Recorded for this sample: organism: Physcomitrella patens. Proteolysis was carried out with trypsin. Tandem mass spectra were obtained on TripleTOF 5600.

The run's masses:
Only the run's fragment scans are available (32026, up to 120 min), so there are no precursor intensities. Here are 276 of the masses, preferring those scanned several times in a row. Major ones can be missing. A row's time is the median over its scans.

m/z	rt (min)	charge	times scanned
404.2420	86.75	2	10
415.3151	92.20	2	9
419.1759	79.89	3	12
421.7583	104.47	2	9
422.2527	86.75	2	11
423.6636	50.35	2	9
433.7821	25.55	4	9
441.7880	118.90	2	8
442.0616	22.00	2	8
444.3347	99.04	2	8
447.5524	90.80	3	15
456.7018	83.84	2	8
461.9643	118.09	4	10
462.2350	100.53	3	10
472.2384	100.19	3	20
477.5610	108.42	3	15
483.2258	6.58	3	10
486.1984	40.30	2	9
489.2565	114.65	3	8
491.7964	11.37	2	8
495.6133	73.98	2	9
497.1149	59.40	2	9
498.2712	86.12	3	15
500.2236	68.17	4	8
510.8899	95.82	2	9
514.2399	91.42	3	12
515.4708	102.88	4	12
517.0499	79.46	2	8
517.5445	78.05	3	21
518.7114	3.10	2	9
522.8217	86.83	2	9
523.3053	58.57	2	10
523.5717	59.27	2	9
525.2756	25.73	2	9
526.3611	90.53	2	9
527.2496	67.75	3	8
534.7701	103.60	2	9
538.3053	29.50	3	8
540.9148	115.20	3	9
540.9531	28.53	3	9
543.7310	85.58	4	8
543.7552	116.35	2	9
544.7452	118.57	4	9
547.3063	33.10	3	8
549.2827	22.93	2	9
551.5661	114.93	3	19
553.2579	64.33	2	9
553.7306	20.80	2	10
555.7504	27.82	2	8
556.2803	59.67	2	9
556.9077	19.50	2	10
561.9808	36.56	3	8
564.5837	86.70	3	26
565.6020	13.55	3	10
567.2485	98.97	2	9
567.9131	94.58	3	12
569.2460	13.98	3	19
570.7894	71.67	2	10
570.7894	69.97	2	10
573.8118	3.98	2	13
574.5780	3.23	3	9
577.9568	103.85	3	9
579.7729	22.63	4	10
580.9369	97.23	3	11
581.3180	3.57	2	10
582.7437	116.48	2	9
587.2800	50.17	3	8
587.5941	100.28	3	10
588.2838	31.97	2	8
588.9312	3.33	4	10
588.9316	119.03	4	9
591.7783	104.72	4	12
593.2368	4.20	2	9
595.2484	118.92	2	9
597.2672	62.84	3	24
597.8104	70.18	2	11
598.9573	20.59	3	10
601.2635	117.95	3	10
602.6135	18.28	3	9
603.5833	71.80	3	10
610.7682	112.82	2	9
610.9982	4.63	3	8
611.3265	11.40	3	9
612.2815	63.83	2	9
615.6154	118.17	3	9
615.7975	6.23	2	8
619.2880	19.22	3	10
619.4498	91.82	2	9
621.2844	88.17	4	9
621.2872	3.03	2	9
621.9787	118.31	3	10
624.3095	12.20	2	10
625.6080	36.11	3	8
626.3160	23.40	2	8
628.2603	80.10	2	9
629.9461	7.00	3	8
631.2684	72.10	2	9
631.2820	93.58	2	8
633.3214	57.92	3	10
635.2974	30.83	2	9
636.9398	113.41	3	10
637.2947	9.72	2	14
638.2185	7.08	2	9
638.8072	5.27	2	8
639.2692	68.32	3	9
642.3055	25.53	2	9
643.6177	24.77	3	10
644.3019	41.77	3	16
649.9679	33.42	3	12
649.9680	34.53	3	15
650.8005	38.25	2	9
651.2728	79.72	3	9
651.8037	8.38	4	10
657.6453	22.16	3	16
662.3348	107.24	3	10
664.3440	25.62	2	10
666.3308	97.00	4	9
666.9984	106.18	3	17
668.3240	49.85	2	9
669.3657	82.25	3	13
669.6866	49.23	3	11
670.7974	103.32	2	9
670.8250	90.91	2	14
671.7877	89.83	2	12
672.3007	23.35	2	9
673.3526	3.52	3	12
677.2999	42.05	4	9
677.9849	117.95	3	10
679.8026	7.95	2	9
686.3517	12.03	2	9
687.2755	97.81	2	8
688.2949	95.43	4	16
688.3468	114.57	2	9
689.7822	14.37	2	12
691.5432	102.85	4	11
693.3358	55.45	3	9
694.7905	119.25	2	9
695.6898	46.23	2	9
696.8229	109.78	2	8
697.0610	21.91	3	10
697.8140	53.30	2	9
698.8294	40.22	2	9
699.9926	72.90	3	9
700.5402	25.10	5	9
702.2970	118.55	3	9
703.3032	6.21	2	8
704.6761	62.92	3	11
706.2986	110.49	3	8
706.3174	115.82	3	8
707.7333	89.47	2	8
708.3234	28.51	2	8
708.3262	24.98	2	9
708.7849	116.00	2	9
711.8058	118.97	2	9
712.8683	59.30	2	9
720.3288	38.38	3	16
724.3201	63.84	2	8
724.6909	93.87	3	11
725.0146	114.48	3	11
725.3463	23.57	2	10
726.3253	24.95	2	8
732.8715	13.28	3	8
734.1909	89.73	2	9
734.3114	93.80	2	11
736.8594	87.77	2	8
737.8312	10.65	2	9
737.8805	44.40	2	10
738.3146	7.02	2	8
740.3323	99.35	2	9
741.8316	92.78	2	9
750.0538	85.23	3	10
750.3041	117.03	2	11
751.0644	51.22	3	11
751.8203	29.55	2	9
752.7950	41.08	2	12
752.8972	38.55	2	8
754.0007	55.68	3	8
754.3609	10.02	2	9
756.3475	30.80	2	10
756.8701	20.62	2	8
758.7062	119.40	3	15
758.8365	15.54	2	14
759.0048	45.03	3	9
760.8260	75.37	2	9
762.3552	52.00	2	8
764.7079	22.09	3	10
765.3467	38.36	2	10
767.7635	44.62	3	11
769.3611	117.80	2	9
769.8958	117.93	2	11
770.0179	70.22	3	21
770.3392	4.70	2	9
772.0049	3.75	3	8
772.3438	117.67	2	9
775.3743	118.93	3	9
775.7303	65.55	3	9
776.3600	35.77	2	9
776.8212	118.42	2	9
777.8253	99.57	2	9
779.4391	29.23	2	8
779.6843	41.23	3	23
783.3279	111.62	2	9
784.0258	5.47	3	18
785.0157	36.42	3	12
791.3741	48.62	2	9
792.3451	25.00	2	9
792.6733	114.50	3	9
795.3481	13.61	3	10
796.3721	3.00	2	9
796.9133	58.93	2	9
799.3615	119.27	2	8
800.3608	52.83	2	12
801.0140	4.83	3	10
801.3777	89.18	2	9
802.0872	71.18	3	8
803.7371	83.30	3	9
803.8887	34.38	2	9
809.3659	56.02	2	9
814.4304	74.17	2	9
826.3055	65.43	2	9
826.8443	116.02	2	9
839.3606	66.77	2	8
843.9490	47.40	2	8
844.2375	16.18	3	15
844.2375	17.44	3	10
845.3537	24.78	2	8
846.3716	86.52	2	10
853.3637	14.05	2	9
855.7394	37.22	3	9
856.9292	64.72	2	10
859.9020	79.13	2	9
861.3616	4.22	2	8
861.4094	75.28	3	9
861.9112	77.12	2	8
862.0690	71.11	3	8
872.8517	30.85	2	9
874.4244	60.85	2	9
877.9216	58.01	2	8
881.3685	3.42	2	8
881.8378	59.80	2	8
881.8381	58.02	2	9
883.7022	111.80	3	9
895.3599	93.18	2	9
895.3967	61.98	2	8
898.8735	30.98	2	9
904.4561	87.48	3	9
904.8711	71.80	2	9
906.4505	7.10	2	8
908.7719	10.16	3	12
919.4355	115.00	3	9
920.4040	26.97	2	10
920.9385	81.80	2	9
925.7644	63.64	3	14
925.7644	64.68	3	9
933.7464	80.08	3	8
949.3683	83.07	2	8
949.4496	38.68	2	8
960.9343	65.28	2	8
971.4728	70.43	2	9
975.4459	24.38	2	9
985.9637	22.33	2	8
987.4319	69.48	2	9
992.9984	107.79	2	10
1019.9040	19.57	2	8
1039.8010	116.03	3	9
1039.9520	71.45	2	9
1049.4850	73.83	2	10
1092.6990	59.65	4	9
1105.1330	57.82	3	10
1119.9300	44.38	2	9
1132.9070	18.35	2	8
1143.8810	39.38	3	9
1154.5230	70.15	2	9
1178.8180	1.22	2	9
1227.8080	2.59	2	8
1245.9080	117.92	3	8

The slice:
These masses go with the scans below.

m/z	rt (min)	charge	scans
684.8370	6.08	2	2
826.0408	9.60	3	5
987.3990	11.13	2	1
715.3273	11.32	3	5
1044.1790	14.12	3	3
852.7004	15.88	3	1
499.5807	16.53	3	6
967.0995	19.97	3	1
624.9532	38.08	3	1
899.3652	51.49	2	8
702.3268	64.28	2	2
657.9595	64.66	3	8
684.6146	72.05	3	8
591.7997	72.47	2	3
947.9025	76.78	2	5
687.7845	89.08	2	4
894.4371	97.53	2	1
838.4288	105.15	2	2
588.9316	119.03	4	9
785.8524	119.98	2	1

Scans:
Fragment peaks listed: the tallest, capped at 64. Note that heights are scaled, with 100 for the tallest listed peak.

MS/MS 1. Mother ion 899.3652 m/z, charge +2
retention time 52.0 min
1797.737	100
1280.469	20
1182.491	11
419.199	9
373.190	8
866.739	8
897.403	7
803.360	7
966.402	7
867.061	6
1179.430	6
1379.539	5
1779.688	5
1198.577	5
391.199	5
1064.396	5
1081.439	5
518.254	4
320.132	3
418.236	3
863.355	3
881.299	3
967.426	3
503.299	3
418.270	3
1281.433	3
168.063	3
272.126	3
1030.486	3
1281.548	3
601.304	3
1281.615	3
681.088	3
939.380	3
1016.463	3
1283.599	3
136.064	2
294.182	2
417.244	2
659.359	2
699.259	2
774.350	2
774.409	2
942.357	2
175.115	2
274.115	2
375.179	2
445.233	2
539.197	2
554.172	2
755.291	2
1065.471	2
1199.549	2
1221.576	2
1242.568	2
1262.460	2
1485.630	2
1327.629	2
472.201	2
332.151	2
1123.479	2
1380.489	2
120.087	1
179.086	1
Assigned peaks: 417.244 [y3]; 699.259 [y5]; 1064.396 [y8]; 1179.430 [y9]; 1280.469 [y10]; 1379.539 [y11]; 272.126 [b3]; 419.199 [b4]; 518.254 [b5]; 897.403 [b8]; 803.360 [y7-H3PO4]; 1182.491 [y10-H3PO4]; 1262.460 [y10-H2O]; 1281.548 [y11-H3PO4]; 755.291 [y12-NH3²⁺]; 1485.630 [y13-H3PO4]; 601.304 [b6-H2O]; 966.402 [b9-H2O]; 1081.439 [b10-H2O]; 391.199 [a4]; 1797.737 [precursor]
Match: VDGFVTDYSDS[Phospho]DLER (prob. 80%) / VDGFVTDYS[Phospho]DSDLER (prob. 20%)

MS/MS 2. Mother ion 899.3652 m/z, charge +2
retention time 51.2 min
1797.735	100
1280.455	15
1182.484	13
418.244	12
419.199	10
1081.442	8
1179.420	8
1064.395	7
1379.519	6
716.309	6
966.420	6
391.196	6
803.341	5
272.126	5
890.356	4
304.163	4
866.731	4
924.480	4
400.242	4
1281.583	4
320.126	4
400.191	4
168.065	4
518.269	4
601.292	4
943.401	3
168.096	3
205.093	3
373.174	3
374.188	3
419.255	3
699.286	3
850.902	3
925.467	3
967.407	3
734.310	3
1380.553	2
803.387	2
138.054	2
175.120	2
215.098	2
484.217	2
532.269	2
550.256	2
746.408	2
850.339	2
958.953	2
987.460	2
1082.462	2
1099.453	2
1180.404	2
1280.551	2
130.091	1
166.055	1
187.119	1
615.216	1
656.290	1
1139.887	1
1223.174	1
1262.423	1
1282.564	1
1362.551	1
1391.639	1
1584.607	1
Assigned peaks: 175.120 [y1]; 304.163 [y2]; 532.269 [y4]; 1064.395 [y8]; 1179.420 [y9]; 1280.455 [y10]; 1379.519 [y11]; 272.126 [b3]; 419.199 [b4]; 518.269 [b5]; 1099.453 [b10]; 716.309 [y6-H3PO4]; 803.341 [y7-H3PO4]; 1182.484 [y10-H3PO4]; 1281.583 [y11-H3PO4]; 601.292 [b6-H2O]; 966.420 [b9-H2O]; 1081.442 [b10-H2O]; 391.196 [a4]; 890.356 [precursor-H2O²⁺]; 1797.735 [precursor]; 320.126 [internal DGF]
Match: VDGFVTDYSDS[Phospho]DLER (prob. 98%)

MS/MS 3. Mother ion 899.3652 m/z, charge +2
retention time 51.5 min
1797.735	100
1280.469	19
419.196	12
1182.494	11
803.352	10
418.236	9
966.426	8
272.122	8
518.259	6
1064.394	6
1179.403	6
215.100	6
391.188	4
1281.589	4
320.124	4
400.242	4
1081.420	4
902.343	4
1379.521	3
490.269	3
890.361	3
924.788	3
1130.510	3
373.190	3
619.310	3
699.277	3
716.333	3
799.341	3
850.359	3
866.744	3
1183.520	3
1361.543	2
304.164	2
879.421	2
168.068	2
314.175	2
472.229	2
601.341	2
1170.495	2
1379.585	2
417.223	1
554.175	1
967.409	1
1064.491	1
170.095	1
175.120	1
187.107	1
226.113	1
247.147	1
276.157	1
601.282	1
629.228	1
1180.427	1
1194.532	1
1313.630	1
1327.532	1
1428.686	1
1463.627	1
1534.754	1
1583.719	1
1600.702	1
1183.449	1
The same precursor as scan 2 and at about the same time. Recurring here: scan 2's b4, b5, y1, y2, y8, y9, y10 and y11.
Assigned peaks: 175.120 [y1]; 304.164 [y2]; 699.277 [y5]; 1064.394 [y8]; 1179.403 [y9]; 1280.469 [y10]; 1379.521 [y11]; 215.100 [b2]; 272.122 [b3]; 419.196 [b4]; 518.259 [b5]; 619.310 [b6]; 803.352 [y7-H3PO4]; 1182.494 [y10-H3PO4]; 1361.543 [y11-H2O]; 1600.702 [y14-H3PO4]; 716.333 [b7-H2O]; 966.426 [b9-H2O]; 187.107 [a2]; 490.269 [a5]; 850.359 [precursor-H3PO4²⁺]; 890.361 [precursor-H2O²⁺]; 320.124 [internal DGF]
Match: VDGFVTDYSDS[Phospho]DLER (prob. 90%) / VDGFVTDYS[Phospho]DSDLER (prob. 5%)

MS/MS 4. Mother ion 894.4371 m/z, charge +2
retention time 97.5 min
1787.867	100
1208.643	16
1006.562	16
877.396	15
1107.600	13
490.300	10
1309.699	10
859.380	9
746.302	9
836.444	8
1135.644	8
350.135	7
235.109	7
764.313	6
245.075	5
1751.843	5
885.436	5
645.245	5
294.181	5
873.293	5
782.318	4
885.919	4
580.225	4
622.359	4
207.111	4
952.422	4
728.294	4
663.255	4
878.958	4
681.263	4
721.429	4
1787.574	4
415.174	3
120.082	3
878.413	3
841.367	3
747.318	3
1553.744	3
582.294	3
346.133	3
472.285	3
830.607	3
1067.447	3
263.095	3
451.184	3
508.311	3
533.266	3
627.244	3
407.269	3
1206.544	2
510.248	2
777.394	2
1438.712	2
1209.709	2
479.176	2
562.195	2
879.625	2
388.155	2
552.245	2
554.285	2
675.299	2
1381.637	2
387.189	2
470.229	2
Assigned peaks: 294.181 [y2]; 407.269 [y3]; 508.311 [y4]; 622.359 [y5]; 721.429 [y6]; 836.444 [y7]; 1006.562 [y9]; 1107.600 [y10]; 1208.643 [y11]; 1309.699 [y12]; 1553.744 [y14]; 777.394 [y14²⁺]; 235.109 [b2]; 350.135 [b3]; 479.176 [b4]; 580.225 [b5]; 681.263 [b6]; 782.318 [b7]; 952.422 [b9]; 1067.447 [b10]; 1381.637 [b13]; 490.300 [y4-H2O]; 663.255 [b6-H2O]; 764.313 [b7-H2O]; 877.396 [b8-H2O]; 207.111 [a2]; 451.184 [a4]; 885.436 [precursor-H2O²⁺]; 885.919 [precursor-NH3²⁺]; 1787.867 [precursor]; 245.075 [internal DE]; 387.189 [internal TIGD]; 120.082 [immonium F]
Match: SFDETTTIGDVNTLFK (prob. 99%)

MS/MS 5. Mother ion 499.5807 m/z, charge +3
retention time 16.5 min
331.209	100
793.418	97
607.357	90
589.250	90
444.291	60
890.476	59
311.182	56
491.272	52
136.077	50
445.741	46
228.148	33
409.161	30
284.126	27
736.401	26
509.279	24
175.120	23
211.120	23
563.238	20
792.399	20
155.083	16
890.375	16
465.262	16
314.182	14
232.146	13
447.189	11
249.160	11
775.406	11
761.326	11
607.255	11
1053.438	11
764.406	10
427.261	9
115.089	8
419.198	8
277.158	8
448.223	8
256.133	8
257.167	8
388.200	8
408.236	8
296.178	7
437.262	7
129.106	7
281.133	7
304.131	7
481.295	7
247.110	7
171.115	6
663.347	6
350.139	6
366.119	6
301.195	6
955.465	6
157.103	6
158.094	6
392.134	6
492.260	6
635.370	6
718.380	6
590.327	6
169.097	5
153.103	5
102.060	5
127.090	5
Assigned peaks: 175.120 [y1]; 331.209 [y3]; 444.291 [y4]; 607.357 [y5]; 736.401 [y6]; 793.418 [y7]; 890.476 [y8]; 445.741 [y8²⁺]; 228.148 [b2]; 409.161 [b3]; 607.255 [b5]; 304.131 [b5²⁺]; 761.326 [b7]; 890.375 [b8]; 1053.438 [b9]; 158.094 [y1-NH3]; 314.182 [y3-NH3]; 427.261 [y4-NH3]; 590.327 [y5-NH3]; 718.380 [y6-H2O]; 775.406 [y7-H2O]; 211.120 [b2-NH3]; 311.182 [b3-H3PO4]; 392.134 [b3-NH3]; 408.236 [b4-H3PO4]; 509.279 [b5-H3PO4]; 589.250 [b5-H2O]; 663.347 [b7-H3PO4]; 792.399 [b8-H3PO4]; 955.465 [b9-H3PO4]; 155.083 [internal PG]; 171.115 [internal LG]; 284.126 [internal PGE]; 447.189 [internal PGEY]; 136.077 [immonium Y]
Match: ART[Phospho]PTPGEYLGVR (prob. 99%)

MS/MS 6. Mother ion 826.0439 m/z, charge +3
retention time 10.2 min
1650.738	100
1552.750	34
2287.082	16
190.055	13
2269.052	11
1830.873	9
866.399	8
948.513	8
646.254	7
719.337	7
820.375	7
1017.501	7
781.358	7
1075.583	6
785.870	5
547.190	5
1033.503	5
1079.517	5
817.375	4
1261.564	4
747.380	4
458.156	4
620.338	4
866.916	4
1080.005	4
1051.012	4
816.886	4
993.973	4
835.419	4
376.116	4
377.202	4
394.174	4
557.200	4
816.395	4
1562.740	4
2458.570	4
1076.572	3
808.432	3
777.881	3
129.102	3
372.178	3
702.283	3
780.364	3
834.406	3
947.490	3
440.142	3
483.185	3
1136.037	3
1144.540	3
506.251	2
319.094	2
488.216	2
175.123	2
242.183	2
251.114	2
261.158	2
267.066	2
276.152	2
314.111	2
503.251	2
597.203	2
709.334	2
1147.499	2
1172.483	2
Assigned peaks: 261.158 [y2]; 503.251 [y4]; 719.337 [y6]; 1033.503 [y10]; 1261.564 [y12]; 781.358 [y14²⁺]; 866.399 [y16²⁺]; 1830.873 [y17]; 993.973 [y19²⁺]; 1051.012 [y20²⁺]; 1079.517 [y21²⁺]; 2287.082 [y22]; 190.055 [b1]; 319.094 [b2]; 376.116 [b3]; 547.190 [b5]; 646.254 [b6]; 129.102 [y1-H2O]; 2269.052 [y22-H2O]; 483.185 [b5-CH4SO]; 820.375 [precursor-NH3³⁺]
Match: [Acetyl]-M[Oxidation]EGNGVVAVYHNNGSGLSENQNK (prob. 99%)

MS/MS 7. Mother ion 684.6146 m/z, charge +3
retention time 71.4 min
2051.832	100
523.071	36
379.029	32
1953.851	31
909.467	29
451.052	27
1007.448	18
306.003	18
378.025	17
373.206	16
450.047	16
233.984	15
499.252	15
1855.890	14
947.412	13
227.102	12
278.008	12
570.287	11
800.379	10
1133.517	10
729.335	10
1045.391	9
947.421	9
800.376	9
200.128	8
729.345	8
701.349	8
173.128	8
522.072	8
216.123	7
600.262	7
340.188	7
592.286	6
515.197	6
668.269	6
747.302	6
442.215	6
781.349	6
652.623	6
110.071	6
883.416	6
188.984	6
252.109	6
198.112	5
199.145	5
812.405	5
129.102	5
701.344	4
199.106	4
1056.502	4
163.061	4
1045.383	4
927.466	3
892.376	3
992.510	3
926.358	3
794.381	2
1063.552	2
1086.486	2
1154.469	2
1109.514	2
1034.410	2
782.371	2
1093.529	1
Assigned peaks: 373.206 [y3]; 668.269 [y6]; 781.349 [y7]; 1007.448 [y9]; 1154.469 [y10]; 926.358 [y16²⁺]; 1045.391 [b9]; 129.102 [y1-H2O]; 499.252 [y5-H3PO4]; 570.287 [y6-H3PO4]; 812.405 [y8-H3PO4]; 892.376 [y8-H2O]; 909.467 [y9-H3PO4]; 1056.502 [y10-H3PO4]; 592.286 [b6-H3PO4]; 729.345 [b7-H3PO4]; 800.379 [b8-H3PO4]; 947.412 [b9-H3PO4]; 173.128 [a2]; 2051.832 [precursor]; 340.188 [internal PEL]; 110.071 [immonium H]
Match: TVS[Phospho]HGQHAM[Oxidation]PELAGS[Phospho]PEK (prob. 85%) / T[Phospho]VSHGQHAM[Oxidation]PELAGS[Phospho]PEK (prob. 10%)

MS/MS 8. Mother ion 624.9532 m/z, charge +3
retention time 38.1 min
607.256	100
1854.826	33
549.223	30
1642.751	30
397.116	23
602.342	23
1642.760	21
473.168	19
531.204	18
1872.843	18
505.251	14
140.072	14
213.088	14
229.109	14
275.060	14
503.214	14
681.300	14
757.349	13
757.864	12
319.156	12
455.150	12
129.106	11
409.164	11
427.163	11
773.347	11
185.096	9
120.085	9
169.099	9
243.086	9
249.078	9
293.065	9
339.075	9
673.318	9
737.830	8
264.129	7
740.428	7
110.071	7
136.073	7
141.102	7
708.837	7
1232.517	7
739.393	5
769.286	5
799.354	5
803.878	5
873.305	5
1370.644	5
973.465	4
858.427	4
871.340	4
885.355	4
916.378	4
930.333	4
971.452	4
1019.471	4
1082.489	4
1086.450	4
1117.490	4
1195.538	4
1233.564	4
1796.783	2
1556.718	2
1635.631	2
Assigned peaks: 319.156 [y3]; 602.342 [y6]; 739.393 [y7]; 681.300 [y10²⁺]; 737.830 [y11²⁺]; 773.347 [y12²⁺]; 1642.760 [y13]; 213.088 [b2-H2O]; 110.071 [immonium H]
Match: ETPAIDVC[Glutathione]HGLLGDK (prob. 40%)

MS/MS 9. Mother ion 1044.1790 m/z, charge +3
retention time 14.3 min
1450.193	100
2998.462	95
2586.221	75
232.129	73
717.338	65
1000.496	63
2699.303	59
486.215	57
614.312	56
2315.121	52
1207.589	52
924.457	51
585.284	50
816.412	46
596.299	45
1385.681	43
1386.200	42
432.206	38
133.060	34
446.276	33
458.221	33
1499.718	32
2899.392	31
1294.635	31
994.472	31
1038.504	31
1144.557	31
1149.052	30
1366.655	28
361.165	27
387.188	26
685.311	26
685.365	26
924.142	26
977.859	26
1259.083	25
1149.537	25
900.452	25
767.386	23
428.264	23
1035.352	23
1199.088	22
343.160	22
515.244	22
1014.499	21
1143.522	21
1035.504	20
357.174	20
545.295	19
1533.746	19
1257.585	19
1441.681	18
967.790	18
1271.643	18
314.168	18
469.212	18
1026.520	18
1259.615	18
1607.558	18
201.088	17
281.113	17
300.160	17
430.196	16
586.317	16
Assigned peaks: 133.060 [y1]; 232.129 [y2]; 361.165 [y3]; 432.206 [y4]; 545.295 [y5]; 717.338 [y7]; 816.412 [y8]; 994.472 [y19²⁺]; 387.188 [b4]; 458.221 [b5]; 515.244 [b6]; 614.312 [b7]; 685.365 [b8]; 1257.585 [b13]; 1533.746 [b15]; 1014.499 [b20²⁺]; 2315.121 [b23]; 1207.589 [b24²⁺]; 2586.221 [b26]; 2699.303 [b27]; 1385.681 [b28²⁺]; 2899.392 [b29]; 1450.193 [b29²⁺]; 2998.462 [b30]; 1499.718 [b30²⁺]; 343.160 [y3-H2O]; 1035.504 [y20-NH3²⁺]; 596.299 [b7-H2O]; 1149.052 [b23-H2O²⁺]; 1149.537 [b23-NH3²⁺]; 1199.088 [b24-NH3²⁺]; 1441.681 [b29-NH3²⁺]; 586.317 [a7]; 1038.504 [precursor-NH3³⁺]; 201.088 [internal AE]; 314.168 [internal LAE]; 357.174 [internal GDLA]
Match: SLADAGVATEEVNYINAHATSTVVGDLAEVN (prob. 99%)

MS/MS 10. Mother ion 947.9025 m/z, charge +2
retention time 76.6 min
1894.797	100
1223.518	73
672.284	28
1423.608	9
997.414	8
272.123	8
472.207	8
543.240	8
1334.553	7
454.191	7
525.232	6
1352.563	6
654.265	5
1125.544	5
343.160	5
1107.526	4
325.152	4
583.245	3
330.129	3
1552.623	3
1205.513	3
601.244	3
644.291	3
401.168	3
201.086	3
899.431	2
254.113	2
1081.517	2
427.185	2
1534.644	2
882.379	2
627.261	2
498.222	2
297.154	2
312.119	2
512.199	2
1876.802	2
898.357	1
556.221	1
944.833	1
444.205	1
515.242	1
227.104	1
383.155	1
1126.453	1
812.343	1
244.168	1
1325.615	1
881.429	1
Assigned peaks: 244.168 [y2]; 583.245 [y5]; 997.414 [y9]; 1126.453 [y10]; 1223.518 [y11]; 1352.563 [y12]; 1423.608 [y13]; 1552.623 [y14]; 812.343 [y15²⁺]; 201.086 [b2]; 272.123 [b3]; 343.160 [b4]; 472.207 [b5]; 543.240 [b6]; 672.284 [b7]; 899.431 [y9-H3PO4]; 1125.544 [y11-H3PO4]; 1205.513 [y11-H2O]; 1334.553 [y12-H2O]; 1325.615 [y13-H3PO4]; 1534.644 [y14-H2O]; 254.113 [b3-H2O]; 325.152 [b4-H2O]; 454.191 [b5-H2O]; 525.232 [b6-H2O]; 654.265 [b7-H2O]; 444.205 [a5]; 515.242 [a6]; 644.291 [a7]; 1894.797 [precursor]; 227.104 [internal EP]; 312.119 [internal EAE-H2O]; 330.129 [internal EAE]; 401.168 [internal AEAE]; 427.185 [internal EAEP]
Match: EAAAEAEPEPTTDATS[Phospho]PK (prob. 85%) / EAAAEAEPEPTTDAT[Phospho]SPK (prob. 10%)

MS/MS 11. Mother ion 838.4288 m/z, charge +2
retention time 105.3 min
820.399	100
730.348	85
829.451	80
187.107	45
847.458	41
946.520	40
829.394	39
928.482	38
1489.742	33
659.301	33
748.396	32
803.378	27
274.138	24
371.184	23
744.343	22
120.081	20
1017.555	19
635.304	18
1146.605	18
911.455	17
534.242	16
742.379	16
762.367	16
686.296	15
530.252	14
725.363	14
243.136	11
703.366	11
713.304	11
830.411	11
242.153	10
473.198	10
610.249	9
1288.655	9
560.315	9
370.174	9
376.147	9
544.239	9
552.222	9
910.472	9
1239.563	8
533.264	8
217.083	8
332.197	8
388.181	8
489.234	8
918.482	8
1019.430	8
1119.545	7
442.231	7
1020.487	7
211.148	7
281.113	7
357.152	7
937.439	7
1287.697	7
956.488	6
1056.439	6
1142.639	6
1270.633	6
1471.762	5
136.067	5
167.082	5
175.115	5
Assigned peaks: 187.107 [y2]; 274.138 [y3]; 388.181 [y4]; 530.252 [y6]; 659.301 [y7]; 730.348 [y8]; 829.394 [y9]; 928.482 [y10]; 242.153 [b3]; 635.304 [b6]; 748.396 [b7]; 847.458 [b8]; 946.520 [b9]; 1017.555 [b10]; 1146.605 [b11]; 1288.655 [b13]; 1489.742 [b15]; 370.174 [y4-H2O]; 713.304 [y8-NH3]; 910.472 [y10-H2O]; 911.455 [y10-NH3]; 829.451 [b8-H2O]; 1471.762 [b15-H2O]
Match: GALEYTIVVAEAANSPA (prob. 99%)

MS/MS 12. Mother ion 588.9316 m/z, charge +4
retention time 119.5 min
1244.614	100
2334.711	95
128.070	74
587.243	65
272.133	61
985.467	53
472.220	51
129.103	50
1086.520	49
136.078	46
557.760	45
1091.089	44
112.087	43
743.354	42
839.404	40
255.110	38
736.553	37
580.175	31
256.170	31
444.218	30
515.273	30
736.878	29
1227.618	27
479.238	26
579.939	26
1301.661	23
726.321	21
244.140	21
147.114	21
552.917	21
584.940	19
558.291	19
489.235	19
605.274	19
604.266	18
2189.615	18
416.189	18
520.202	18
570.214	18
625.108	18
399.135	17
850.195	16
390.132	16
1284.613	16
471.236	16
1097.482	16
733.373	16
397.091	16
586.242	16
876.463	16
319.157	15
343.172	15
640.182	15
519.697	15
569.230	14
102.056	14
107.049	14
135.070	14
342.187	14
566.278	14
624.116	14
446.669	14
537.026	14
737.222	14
Assigned peaks: no ion series assigned
Match: no confident match

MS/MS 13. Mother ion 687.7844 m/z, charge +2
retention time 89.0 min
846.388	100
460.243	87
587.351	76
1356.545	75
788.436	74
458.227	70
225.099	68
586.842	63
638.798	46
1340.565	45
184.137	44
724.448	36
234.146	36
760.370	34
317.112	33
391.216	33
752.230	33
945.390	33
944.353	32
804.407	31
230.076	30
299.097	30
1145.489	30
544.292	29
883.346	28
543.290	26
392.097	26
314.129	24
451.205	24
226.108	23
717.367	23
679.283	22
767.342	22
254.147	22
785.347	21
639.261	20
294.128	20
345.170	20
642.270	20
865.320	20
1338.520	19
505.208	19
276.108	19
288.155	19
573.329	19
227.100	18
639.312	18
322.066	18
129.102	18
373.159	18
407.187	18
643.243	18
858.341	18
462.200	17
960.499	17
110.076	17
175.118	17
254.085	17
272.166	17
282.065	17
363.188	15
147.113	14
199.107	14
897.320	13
Assigned peaks: no ion series assigned
Match: unknown

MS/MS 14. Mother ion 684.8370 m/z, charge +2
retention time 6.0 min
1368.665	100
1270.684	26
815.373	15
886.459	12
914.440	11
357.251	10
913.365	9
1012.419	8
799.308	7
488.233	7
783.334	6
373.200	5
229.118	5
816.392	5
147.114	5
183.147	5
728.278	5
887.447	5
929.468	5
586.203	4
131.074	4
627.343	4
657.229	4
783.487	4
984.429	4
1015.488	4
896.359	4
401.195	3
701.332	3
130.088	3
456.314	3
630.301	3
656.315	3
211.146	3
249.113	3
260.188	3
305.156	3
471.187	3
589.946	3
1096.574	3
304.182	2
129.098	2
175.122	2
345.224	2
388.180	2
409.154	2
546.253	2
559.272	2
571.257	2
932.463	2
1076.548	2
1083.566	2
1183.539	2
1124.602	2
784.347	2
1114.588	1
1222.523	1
Assigned peaks: 147.114 [y1]; 357.251 [y3]; 456.314 [y4]; 783.487 [y8]; 304.182 [b2]; 586.203 [b4]; 657.229 [b5]; 728.278 [b6]; 799.308 [b7]; 913.365 [b8]; 1012.419 [b9]; 130.088 [y1-NH3]; 1114.588 [y11-H3PO4]; 373.200 [b3-H3PO4]; 488.233 [b4-H3PO4]; 559.272 [b5-H3PO4]; 630.301 [b6-H3PO4]; 701.332 [b7-H3PO4]; 815.373 [b8-H3PO4]; 914.440 [b9-H3PO4]; 1124.602 [b11-H3PO4]; 984.429 [a9]; 1368.665 [precursor]
Match: RFS[Phospho]DAAANVPIK (prob. 99%)

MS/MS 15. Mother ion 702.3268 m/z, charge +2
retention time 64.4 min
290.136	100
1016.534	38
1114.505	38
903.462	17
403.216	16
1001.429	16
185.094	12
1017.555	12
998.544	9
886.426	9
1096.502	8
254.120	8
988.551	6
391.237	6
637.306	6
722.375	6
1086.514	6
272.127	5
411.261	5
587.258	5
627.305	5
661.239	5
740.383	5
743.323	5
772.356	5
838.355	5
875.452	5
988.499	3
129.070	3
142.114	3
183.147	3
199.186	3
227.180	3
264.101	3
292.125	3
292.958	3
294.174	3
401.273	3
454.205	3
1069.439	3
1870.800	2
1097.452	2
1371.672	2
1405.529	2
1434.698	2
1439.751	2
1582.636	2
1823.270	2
Assigned peaks: 290.136 [y3]; 403.216 [y4]; 227.180 [b2]; 637.306 [b6]; 838.355 [b8]; 1001.429 [b9]; 1114.505 [b10]; 272.127 [y3-H2O]; 740.383 [b8-H3PO4]; 903.462 [b9-H3PO4]; 1016.534 [b10-H3PO4]; 1096.502 [b10-H2O]; 1086.514 [a10]
Match: LLGSVS[Phospho]SNYLPSS (prob. 45%) / LLGS[Phospho]VSSNYLPSS (prob. 25%) / LLGSVSS[Phospho]NYLPSS (prob. 20%)

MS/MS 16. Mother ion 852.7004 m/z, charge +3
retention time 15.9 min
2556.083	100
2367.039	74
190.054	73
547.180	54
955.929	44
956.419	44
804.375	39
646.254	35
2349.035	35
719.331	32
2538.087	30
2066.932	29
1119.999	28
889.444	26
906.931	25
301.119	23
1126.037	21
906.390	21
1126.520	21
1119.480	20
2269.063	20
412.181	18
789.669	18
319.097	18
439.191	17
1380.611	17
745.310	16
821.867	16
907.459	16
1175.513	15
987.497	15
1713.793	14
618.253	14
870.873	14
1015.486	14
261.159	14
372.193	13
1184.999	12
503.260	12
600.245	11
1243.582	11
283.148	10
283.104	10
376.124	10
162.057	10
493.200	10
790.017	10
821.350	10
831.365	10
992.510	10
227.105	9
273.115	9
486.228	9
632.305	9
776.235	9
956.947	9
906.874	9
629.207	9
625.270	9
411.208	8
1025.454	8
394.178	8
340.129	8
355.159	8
Relative to scan 6, the neutral mass is about 79.97 Da heavier. Shared peaks include scan 6's b1, b2, b3, b5, b6, y2, y4 and y6. Shifted by that mass, divided by the ion's charge: that scan's y14²⁺ to 821.350, y16²⁺ to 906.390, y22 to 2367.039.
Assigned peaks: 261.159 [y2]; 503.260 [y4]; 632.305 [y5]; 719.331 [y6]; 889.444 [y8]; 821.350 [y14²⁺]; 870.873 [y15²⁺]; 906.390 [y16²⁺]; 955.929 [y17²⁺]; 2066.932 [y19]; 2367.039 [y22]; 190.054 [b1]; 319.097 [b2]; 376.124 [b3]; 547.180 [b5]; 646.254 [b6]; 745.310 [b7]; 372.193 [y3-NH3]; 486.228 [y4-NH3]; 1015.486 [y10-H3PO4]; 1243.582 [y12-H3PO4]; 1380.611 [y13-H3PO4]; 1713.793 [y16-H3PO4]; 906.931 [y17-H3PO4²⁺]; 1025.454 [y19-NH3²⁺]; 2269.063 [y22-H3PO4]; 2349.035 [y22-H2O]; 1175.513 [y22-NH3²⁺]; 162.057 [a1]; 618.253 [a6]; 831.365 [precursor-CH4SO³⁺]; 2556.083 [precursor]
Match: [Acetyl]-M[Oxidation]EGNGVVAVYHNNGS[Phospho]GLSENQNK (prob. 99%)

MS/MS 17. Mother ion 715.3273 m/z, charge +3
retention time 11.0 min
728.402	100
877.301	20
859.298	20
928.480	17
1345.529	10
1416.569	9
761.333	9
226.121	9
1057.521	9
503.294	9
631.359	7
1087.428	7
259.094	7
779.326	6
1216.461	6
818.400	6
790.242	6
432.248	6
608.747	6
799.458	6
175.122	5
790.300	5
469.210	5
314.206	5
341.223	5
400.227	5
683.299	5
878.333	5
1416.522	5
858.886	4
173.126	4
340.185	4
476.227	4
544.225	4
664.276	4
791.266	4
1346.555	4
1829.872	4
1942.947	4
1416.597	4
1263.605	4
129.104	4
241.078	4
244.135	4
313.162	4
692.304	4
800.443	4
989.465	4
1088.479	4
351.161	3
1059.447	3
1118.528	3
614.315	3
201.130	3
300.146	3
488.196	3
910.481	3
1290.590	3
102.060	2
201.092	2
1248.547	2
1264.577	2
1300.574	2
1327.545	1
Assigned peaks: 175.122 [y1]; 503.294 [y5]; 631.359 [y6]; 728.402 [y7]; 400.227 [y8²⁺]; 928.480 [y9]; 1057.521 [y10]; 877.301 [b7]; 1087.428 [b9]; 544.225 [b9²⁺]; 608.747 [b10²⁺]; 1345.529 [b11]; 1416.569 [b12]; 614.315 [y6-NH3]; 910.481 [y9-H2O]; 313.162 [b3-H3PO4]; 476.227 [b4-H3PO4]; 692.304 [b6-H3PO4]; 779.326 [b7-H3PO4]; 859.298 [b7-H2O]; 989.465 [b9-H3PO4]; 1118.528 [b10-H3PO4]; 1327.545 [b11-H2O]; 664.276 [b11-H2O²⁺]; 1059.447 [a9]; 259.094 [internal EE]; 340.185 [internal PLE]
Match: RSS[Phospho]YSESPLEEAPQASVAR (prob. 60%) / RS[Phospho]SYSESPLEEAPQASVAR (prob. 25%) / RSSYS[Phospho]ESPLEEAPQASVAR (prob. 10%)

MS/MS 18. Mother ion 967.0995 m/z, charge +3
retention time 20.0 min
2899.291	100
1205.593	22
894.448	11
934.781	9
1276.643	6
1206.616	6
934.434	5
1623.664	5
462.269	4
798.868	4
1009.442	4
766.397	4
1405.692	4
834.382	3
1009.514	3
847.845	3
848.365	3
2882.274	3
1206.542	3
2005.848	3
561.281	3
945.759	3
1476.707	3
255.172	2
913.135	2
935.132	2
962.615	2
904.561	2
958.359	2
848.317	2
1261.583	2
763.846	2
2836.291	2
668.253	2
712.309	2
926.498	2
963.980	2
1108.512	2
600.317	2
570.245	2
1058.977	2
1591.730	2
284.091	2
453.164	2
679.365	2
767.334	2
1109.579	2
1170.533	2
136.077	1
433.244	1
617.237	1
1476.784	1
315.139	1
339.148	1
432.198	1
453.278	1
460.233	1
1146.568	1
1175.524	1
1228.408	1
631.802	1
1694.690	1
Assigned peaks: 679.365 [y6]; 766.397 [y7]; 894.448 [y9]; 1205.593 [y12]; 1276.643 [y13]; 1405.692 [y14]; 1476.707 [y15]; 1591.730 [y16]; 1009.442 [y20²⁺]; 712.309 [b12²⁺]; 1623.664 [b14]; 1694.690 [b15]; 847.845 [b15²⁺]; 2005.848 [b18]; 600.317 [b5-H3PO4]; 767.334 [b6-H2O]; 926.498 [b9-H3PO4]; 798.868 [b15-H3PO4²⁺]; 934.434 [precursor-H3PO4³⁺]; 2899.291 [precursor]; 136.077 [immonium Y]
Match: RLNS[Phospho]FSPAAM[Oxidation]HDAEAPVDGASGGVYQR (prob. 55%) / RLNSFS[Phospho]PAAM[Oxidation]HDAEAPVDGASGGVYQR (prob. 35%)

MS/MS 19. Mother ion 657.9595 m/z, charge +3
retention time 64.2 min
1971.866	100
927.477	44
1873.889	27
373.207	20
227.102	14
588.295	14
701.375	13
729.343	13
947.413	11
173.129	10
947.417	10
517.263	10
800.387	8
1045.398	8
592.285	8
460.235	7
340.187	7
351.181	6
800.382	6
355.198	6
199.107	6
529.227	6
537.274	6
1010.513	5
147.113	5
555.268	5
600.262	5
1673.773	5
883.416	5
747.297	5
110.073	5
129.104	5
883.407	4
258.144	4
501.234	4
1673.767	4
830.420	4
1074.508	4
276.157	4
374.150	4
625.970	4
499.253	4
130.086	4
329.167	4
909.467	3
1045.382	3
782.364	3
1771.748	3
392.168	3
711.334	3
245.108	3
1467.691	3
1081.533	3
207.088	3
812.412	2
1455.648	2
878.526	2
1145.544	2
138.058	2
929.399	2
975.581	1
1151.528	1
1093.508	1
Compared with scan 7, the neutral mass is about 79.97 Da lighter. Shared peaks include that scan's b9 and y3. Shifted by that mass: scan 7's y6 to 588.295, y7 to 701.375, y9 to 927.477, y10 to 1074.508.
Assigned peaks: 147.113 [y1]; 276.157 [y2]; 373.207 [y3]; 460.235 [y4]; 517.263 [y5]; 588.295 [y6]; 701.375 [y7]; 830.420 [y8]; 927.477 [y9]; 1074.508 [y10]; 1145.544 [y11]; 1467.691 [y14]; 1771.748 [y16]; 1045.398 [b9]; 130.086 [y1-NH3]; 258.144 [y2-H2O]; 355.198 [y3-H2O]; 499.253 [y5-H2O]; 812.412 [y8-H2O]; 909.467 [y9-H2O]; 1010.513 [y10-CH4SO]; 1673.767 [y16-H3PO4]; 592.285 [b6-H3PO4]; 729.343 [b7-H3PO4]; 800.382 [b8-H3PO4]; 947.417 [b9-H3PO4]; 173.129 [a2]; 1971.866 [precursor]; 199.107 [internal PE-CO]; 227.102 [internal PE]; 340.187 [internal PEL]; 110.073 [immonium H]
Match: TVS[Phospho]HGQHAM[Oxidation]PELAGSPEK (prob. 85%) / T[Phospho]VSHGQHAM[Oxidation]PELAGSPEK (prob. 15%)

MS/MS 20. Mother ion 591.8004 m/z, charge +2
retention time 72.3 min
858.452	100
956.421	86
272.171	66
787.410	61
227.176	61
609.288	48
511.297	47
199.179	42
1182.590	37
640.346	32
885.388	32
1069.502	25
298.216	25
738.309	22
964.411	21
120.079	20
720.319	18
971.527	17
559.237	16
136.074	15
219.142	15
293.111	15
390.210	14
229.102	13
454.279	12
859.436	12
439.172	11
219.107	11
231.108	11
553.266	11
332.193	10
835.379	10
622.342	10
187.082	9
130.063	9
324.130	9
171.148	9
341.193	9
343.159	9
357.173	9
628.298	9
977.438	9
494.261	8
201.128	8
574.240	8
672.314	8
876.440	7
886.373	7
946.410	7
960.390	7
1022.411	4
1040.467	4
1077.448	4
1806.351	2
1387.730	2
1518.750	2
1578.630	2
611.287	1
Assigned peaks: 272.171 [y2]; 439.172 [y3]; 738.309 [y6]; 885.388 [y7]; 956.421 [y8]; 1069.502 [y9]; 227.176 [b2]; 298.216 [b3]; 341.193 [y3-H3PO4]; 454.279 [y4-H3PO4]; 511.297 [y5-H3PO4]; 640.346 [y6-H3PO4]; 720.319 [y6-H2O]; 787.410 [y7-H3PO4]; 858.452 [y8-H3PO4]; 971.527 [y9-H3PO4]; 199.179 [a2]; 1182.590 [precursor]; 120.079 [immonium F]
Match: ILAFEGLS[Phospho]PR (prob. 99%)

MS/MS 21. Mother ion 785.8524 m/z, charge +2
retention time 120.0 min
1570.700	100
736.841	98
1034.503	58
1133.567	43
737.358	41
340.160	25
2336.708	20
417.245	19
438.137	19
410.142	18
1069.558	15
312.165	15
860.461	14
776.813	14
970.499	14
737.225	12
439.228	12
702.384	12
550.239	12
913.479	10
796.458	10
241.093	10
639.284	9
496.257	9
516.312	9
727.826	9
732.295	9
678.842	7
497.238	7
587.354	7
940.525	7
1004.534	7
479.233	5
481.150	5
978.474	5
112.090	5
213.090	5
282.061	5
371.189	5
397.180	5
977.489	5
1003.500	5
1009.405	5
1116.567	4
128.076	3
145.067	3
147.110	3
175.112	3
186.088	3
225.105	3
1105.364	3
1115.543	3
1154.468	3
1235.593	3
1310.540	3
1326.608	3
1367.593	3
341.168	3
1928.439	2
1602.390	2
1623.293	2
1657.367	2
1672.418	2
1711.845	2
Assigned peaks: 147.110 [y1]; 417.245 [y5]; 516.312 [y6]; 587.354 [y7]; 702.384 [y8]; 977.489 [y11]; 1034.503 [y12]; 1133.567 [y13]; 438.137 [b4]; 1154.468 [b12]; 913.479 [y11-CH4SO]; 970.499 [y12-CH4SO]; 1115.543 [y13-H2O]; 241.093 [b3-H3PO4]; 340.160 [b4-H3PO4]; 439.228 [b5-H3PO4]; 496.257 [b6-H3PO4]; 1326.608 [b16-H3PO4]; 1570.700 [precursor]; 186.088 [internal GGA]
Match: NS[Phospho]GVVGGAM[Oxidation]DAVGGGVK (prob. 99%)

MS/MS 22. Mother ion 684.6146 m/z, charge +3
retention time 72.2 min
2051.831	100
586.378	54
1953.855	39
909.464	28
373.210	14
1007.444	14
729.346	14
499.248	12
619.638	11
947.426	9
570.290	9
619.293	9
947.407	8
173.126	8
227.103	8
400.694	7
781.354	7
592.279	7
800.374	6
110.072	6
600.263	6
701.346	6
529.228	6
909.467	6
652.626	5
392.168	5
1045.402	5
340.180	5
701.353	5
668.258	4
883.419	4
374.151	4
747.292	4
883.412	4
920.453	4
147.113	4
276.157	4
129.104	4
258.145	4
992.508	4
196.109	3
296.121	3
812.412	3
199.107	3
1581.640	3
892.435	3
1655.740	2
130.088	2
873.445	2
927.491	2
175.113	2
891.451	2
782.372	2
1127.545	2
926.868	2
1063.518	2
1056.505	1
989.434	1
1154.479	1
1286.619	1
The same precursor as scan 7. The peaks in common include scan 7's b9, y3, y6, y7, y9 and y10.
Assigned peaks: 147.113 [y1]; 276.157 [y2]; 373.210 [y3]; 668.258 [y6]; 781.354 [y7]; 1007.444 [y9]; 1154.479 [y10]; 1045.402 [b9]; 129.104 [y1-H2O]; 130.088 [y1-NH3]; 258.145 [y2-H2O]; 499.248 [y5-H3PO4]; 570.290 [y6-H3PO4]; 812.412 [y8-H3PO4]; 909.467 [y9-H3PO4]; 989.434 [y9-H2O]; 1056.505 [y10-H3PO4]; 1127.545 [y11-H3PO4]; 592.279 [b6-H3PO4]; 729.346 [b7-H3PO4]; 800.374 [b8-H3PO4]; 400.694 [b8-H3PO4²⁺]; 947.407 [b9-H3PO4]; 1286.619 [b12-H3PO4]; 1581.640 [b15-H3PO4]; 173.126 [a2]; 2051.831 [precursor]; 110.072 [immonium H]
Match: TVS[Phospho]HGQHAM[Oxidation]PELAGS[Phospho]PEK (prob. 65%) / T[Phospho]VSHGQHAM[Oxidation]PELAGS[Phospho]PEK (prob. 35%)

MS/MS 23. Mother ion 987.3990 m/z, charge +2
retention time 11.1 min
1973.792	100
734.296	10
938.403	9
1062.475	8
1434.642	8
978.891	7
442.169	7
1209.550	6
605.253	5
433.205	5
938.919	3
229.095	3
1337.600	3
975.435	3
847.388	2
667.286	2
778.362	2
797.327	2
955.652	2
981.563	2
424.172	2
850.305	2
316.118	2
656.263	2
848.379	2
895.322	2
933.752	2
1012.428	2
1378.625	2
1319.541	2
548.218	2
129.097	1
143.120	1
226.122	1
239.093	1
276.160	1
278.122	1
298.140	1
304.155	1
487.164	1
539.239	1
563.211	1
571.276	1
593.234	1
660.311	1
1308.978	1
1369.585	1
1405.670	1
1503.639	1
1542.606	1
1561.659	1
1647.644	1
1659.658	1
Assigned peaks: 433.205 [y3]; 605.253 [y5]; 734.296 [y6]; 847.388 [y7]; 975.435 [y8]; 1062.475 [y9]; 1209.550 [y10]; 1337.600 [y11]; 1434.642 [y12]; 229.095 [b2]; 442.169 [b5-H3PO4]; 667.286 [b7-H3PO4]; 938.403 [precursor-H3PO4²⁺]; 978.891 [precursor-NH3²⁺]; 1973.792 [precursor]
Match: NNSGS[Phospho]PQFSQIEGDEER (prob. 75%) / NNS[Phospho]GSPQFSQIEGDEER (prob. 20%)

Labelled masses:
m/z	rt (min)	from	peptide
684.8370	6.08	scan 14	RFS[Phospho]DAAANVPIK
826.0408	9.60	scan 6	[Acetyl]-M[Oxidation]EGNGVVAVYHNNGSGLSENQNK
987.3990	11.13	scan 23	NNSGS[Phospho]PQFSQIEGDEER (site uncertain)
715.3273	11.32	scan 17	RSS[Phospho]YSESPLEEAPQASVAR (site uncertain)
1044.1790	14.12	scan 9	SLADAGVATEEVNYINAHATSTVVGDLAEVN
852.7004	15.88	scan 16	[Acetyl]-M[Oxidation]EGNGVVAVYHNNGS[Phospho]GLSENQNK
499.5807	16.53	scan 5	ART[Phospho]PTPGEYLGVR
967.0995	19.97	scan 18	RLNS[Phospho]FSPAAM[Oxidation]HDAEAPVDGASGGVYQR (site uncertain)
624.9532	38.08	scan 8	ETPAIDVC[Glutathione]HGLLGDK (only a guess)
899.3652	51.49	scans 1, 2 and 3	VDGFVTDYSDS[Phospho]DLER
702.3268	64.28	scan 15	LLGSVS[Phospho]SNYLPSS (site uncertain)
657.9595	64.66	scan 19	TVS[Phospho]HGQHAM[Oxidation]PELAGSPEK (site uncertain)
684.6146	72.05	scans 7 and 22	TVS[Phospho]HGQHAM[Oxidation]PELAGS[Phospho]PEK (site uncertain)
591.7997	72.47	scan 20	ILAFEGLS[Phospho]PR
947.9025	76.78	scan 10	EAAAEAEPEPTTDATS[Phospho]PK (site uncertain)
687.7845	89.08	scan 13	unknown
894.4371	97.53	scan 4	SFDETTTIGDVNTLFK
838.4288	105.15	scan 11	GALEYTIVVAEAANSPA
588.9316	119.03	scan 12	unknown
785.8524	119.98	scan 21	NS[Phospho]GVVGGAM[Oxidation]DAVGGGVK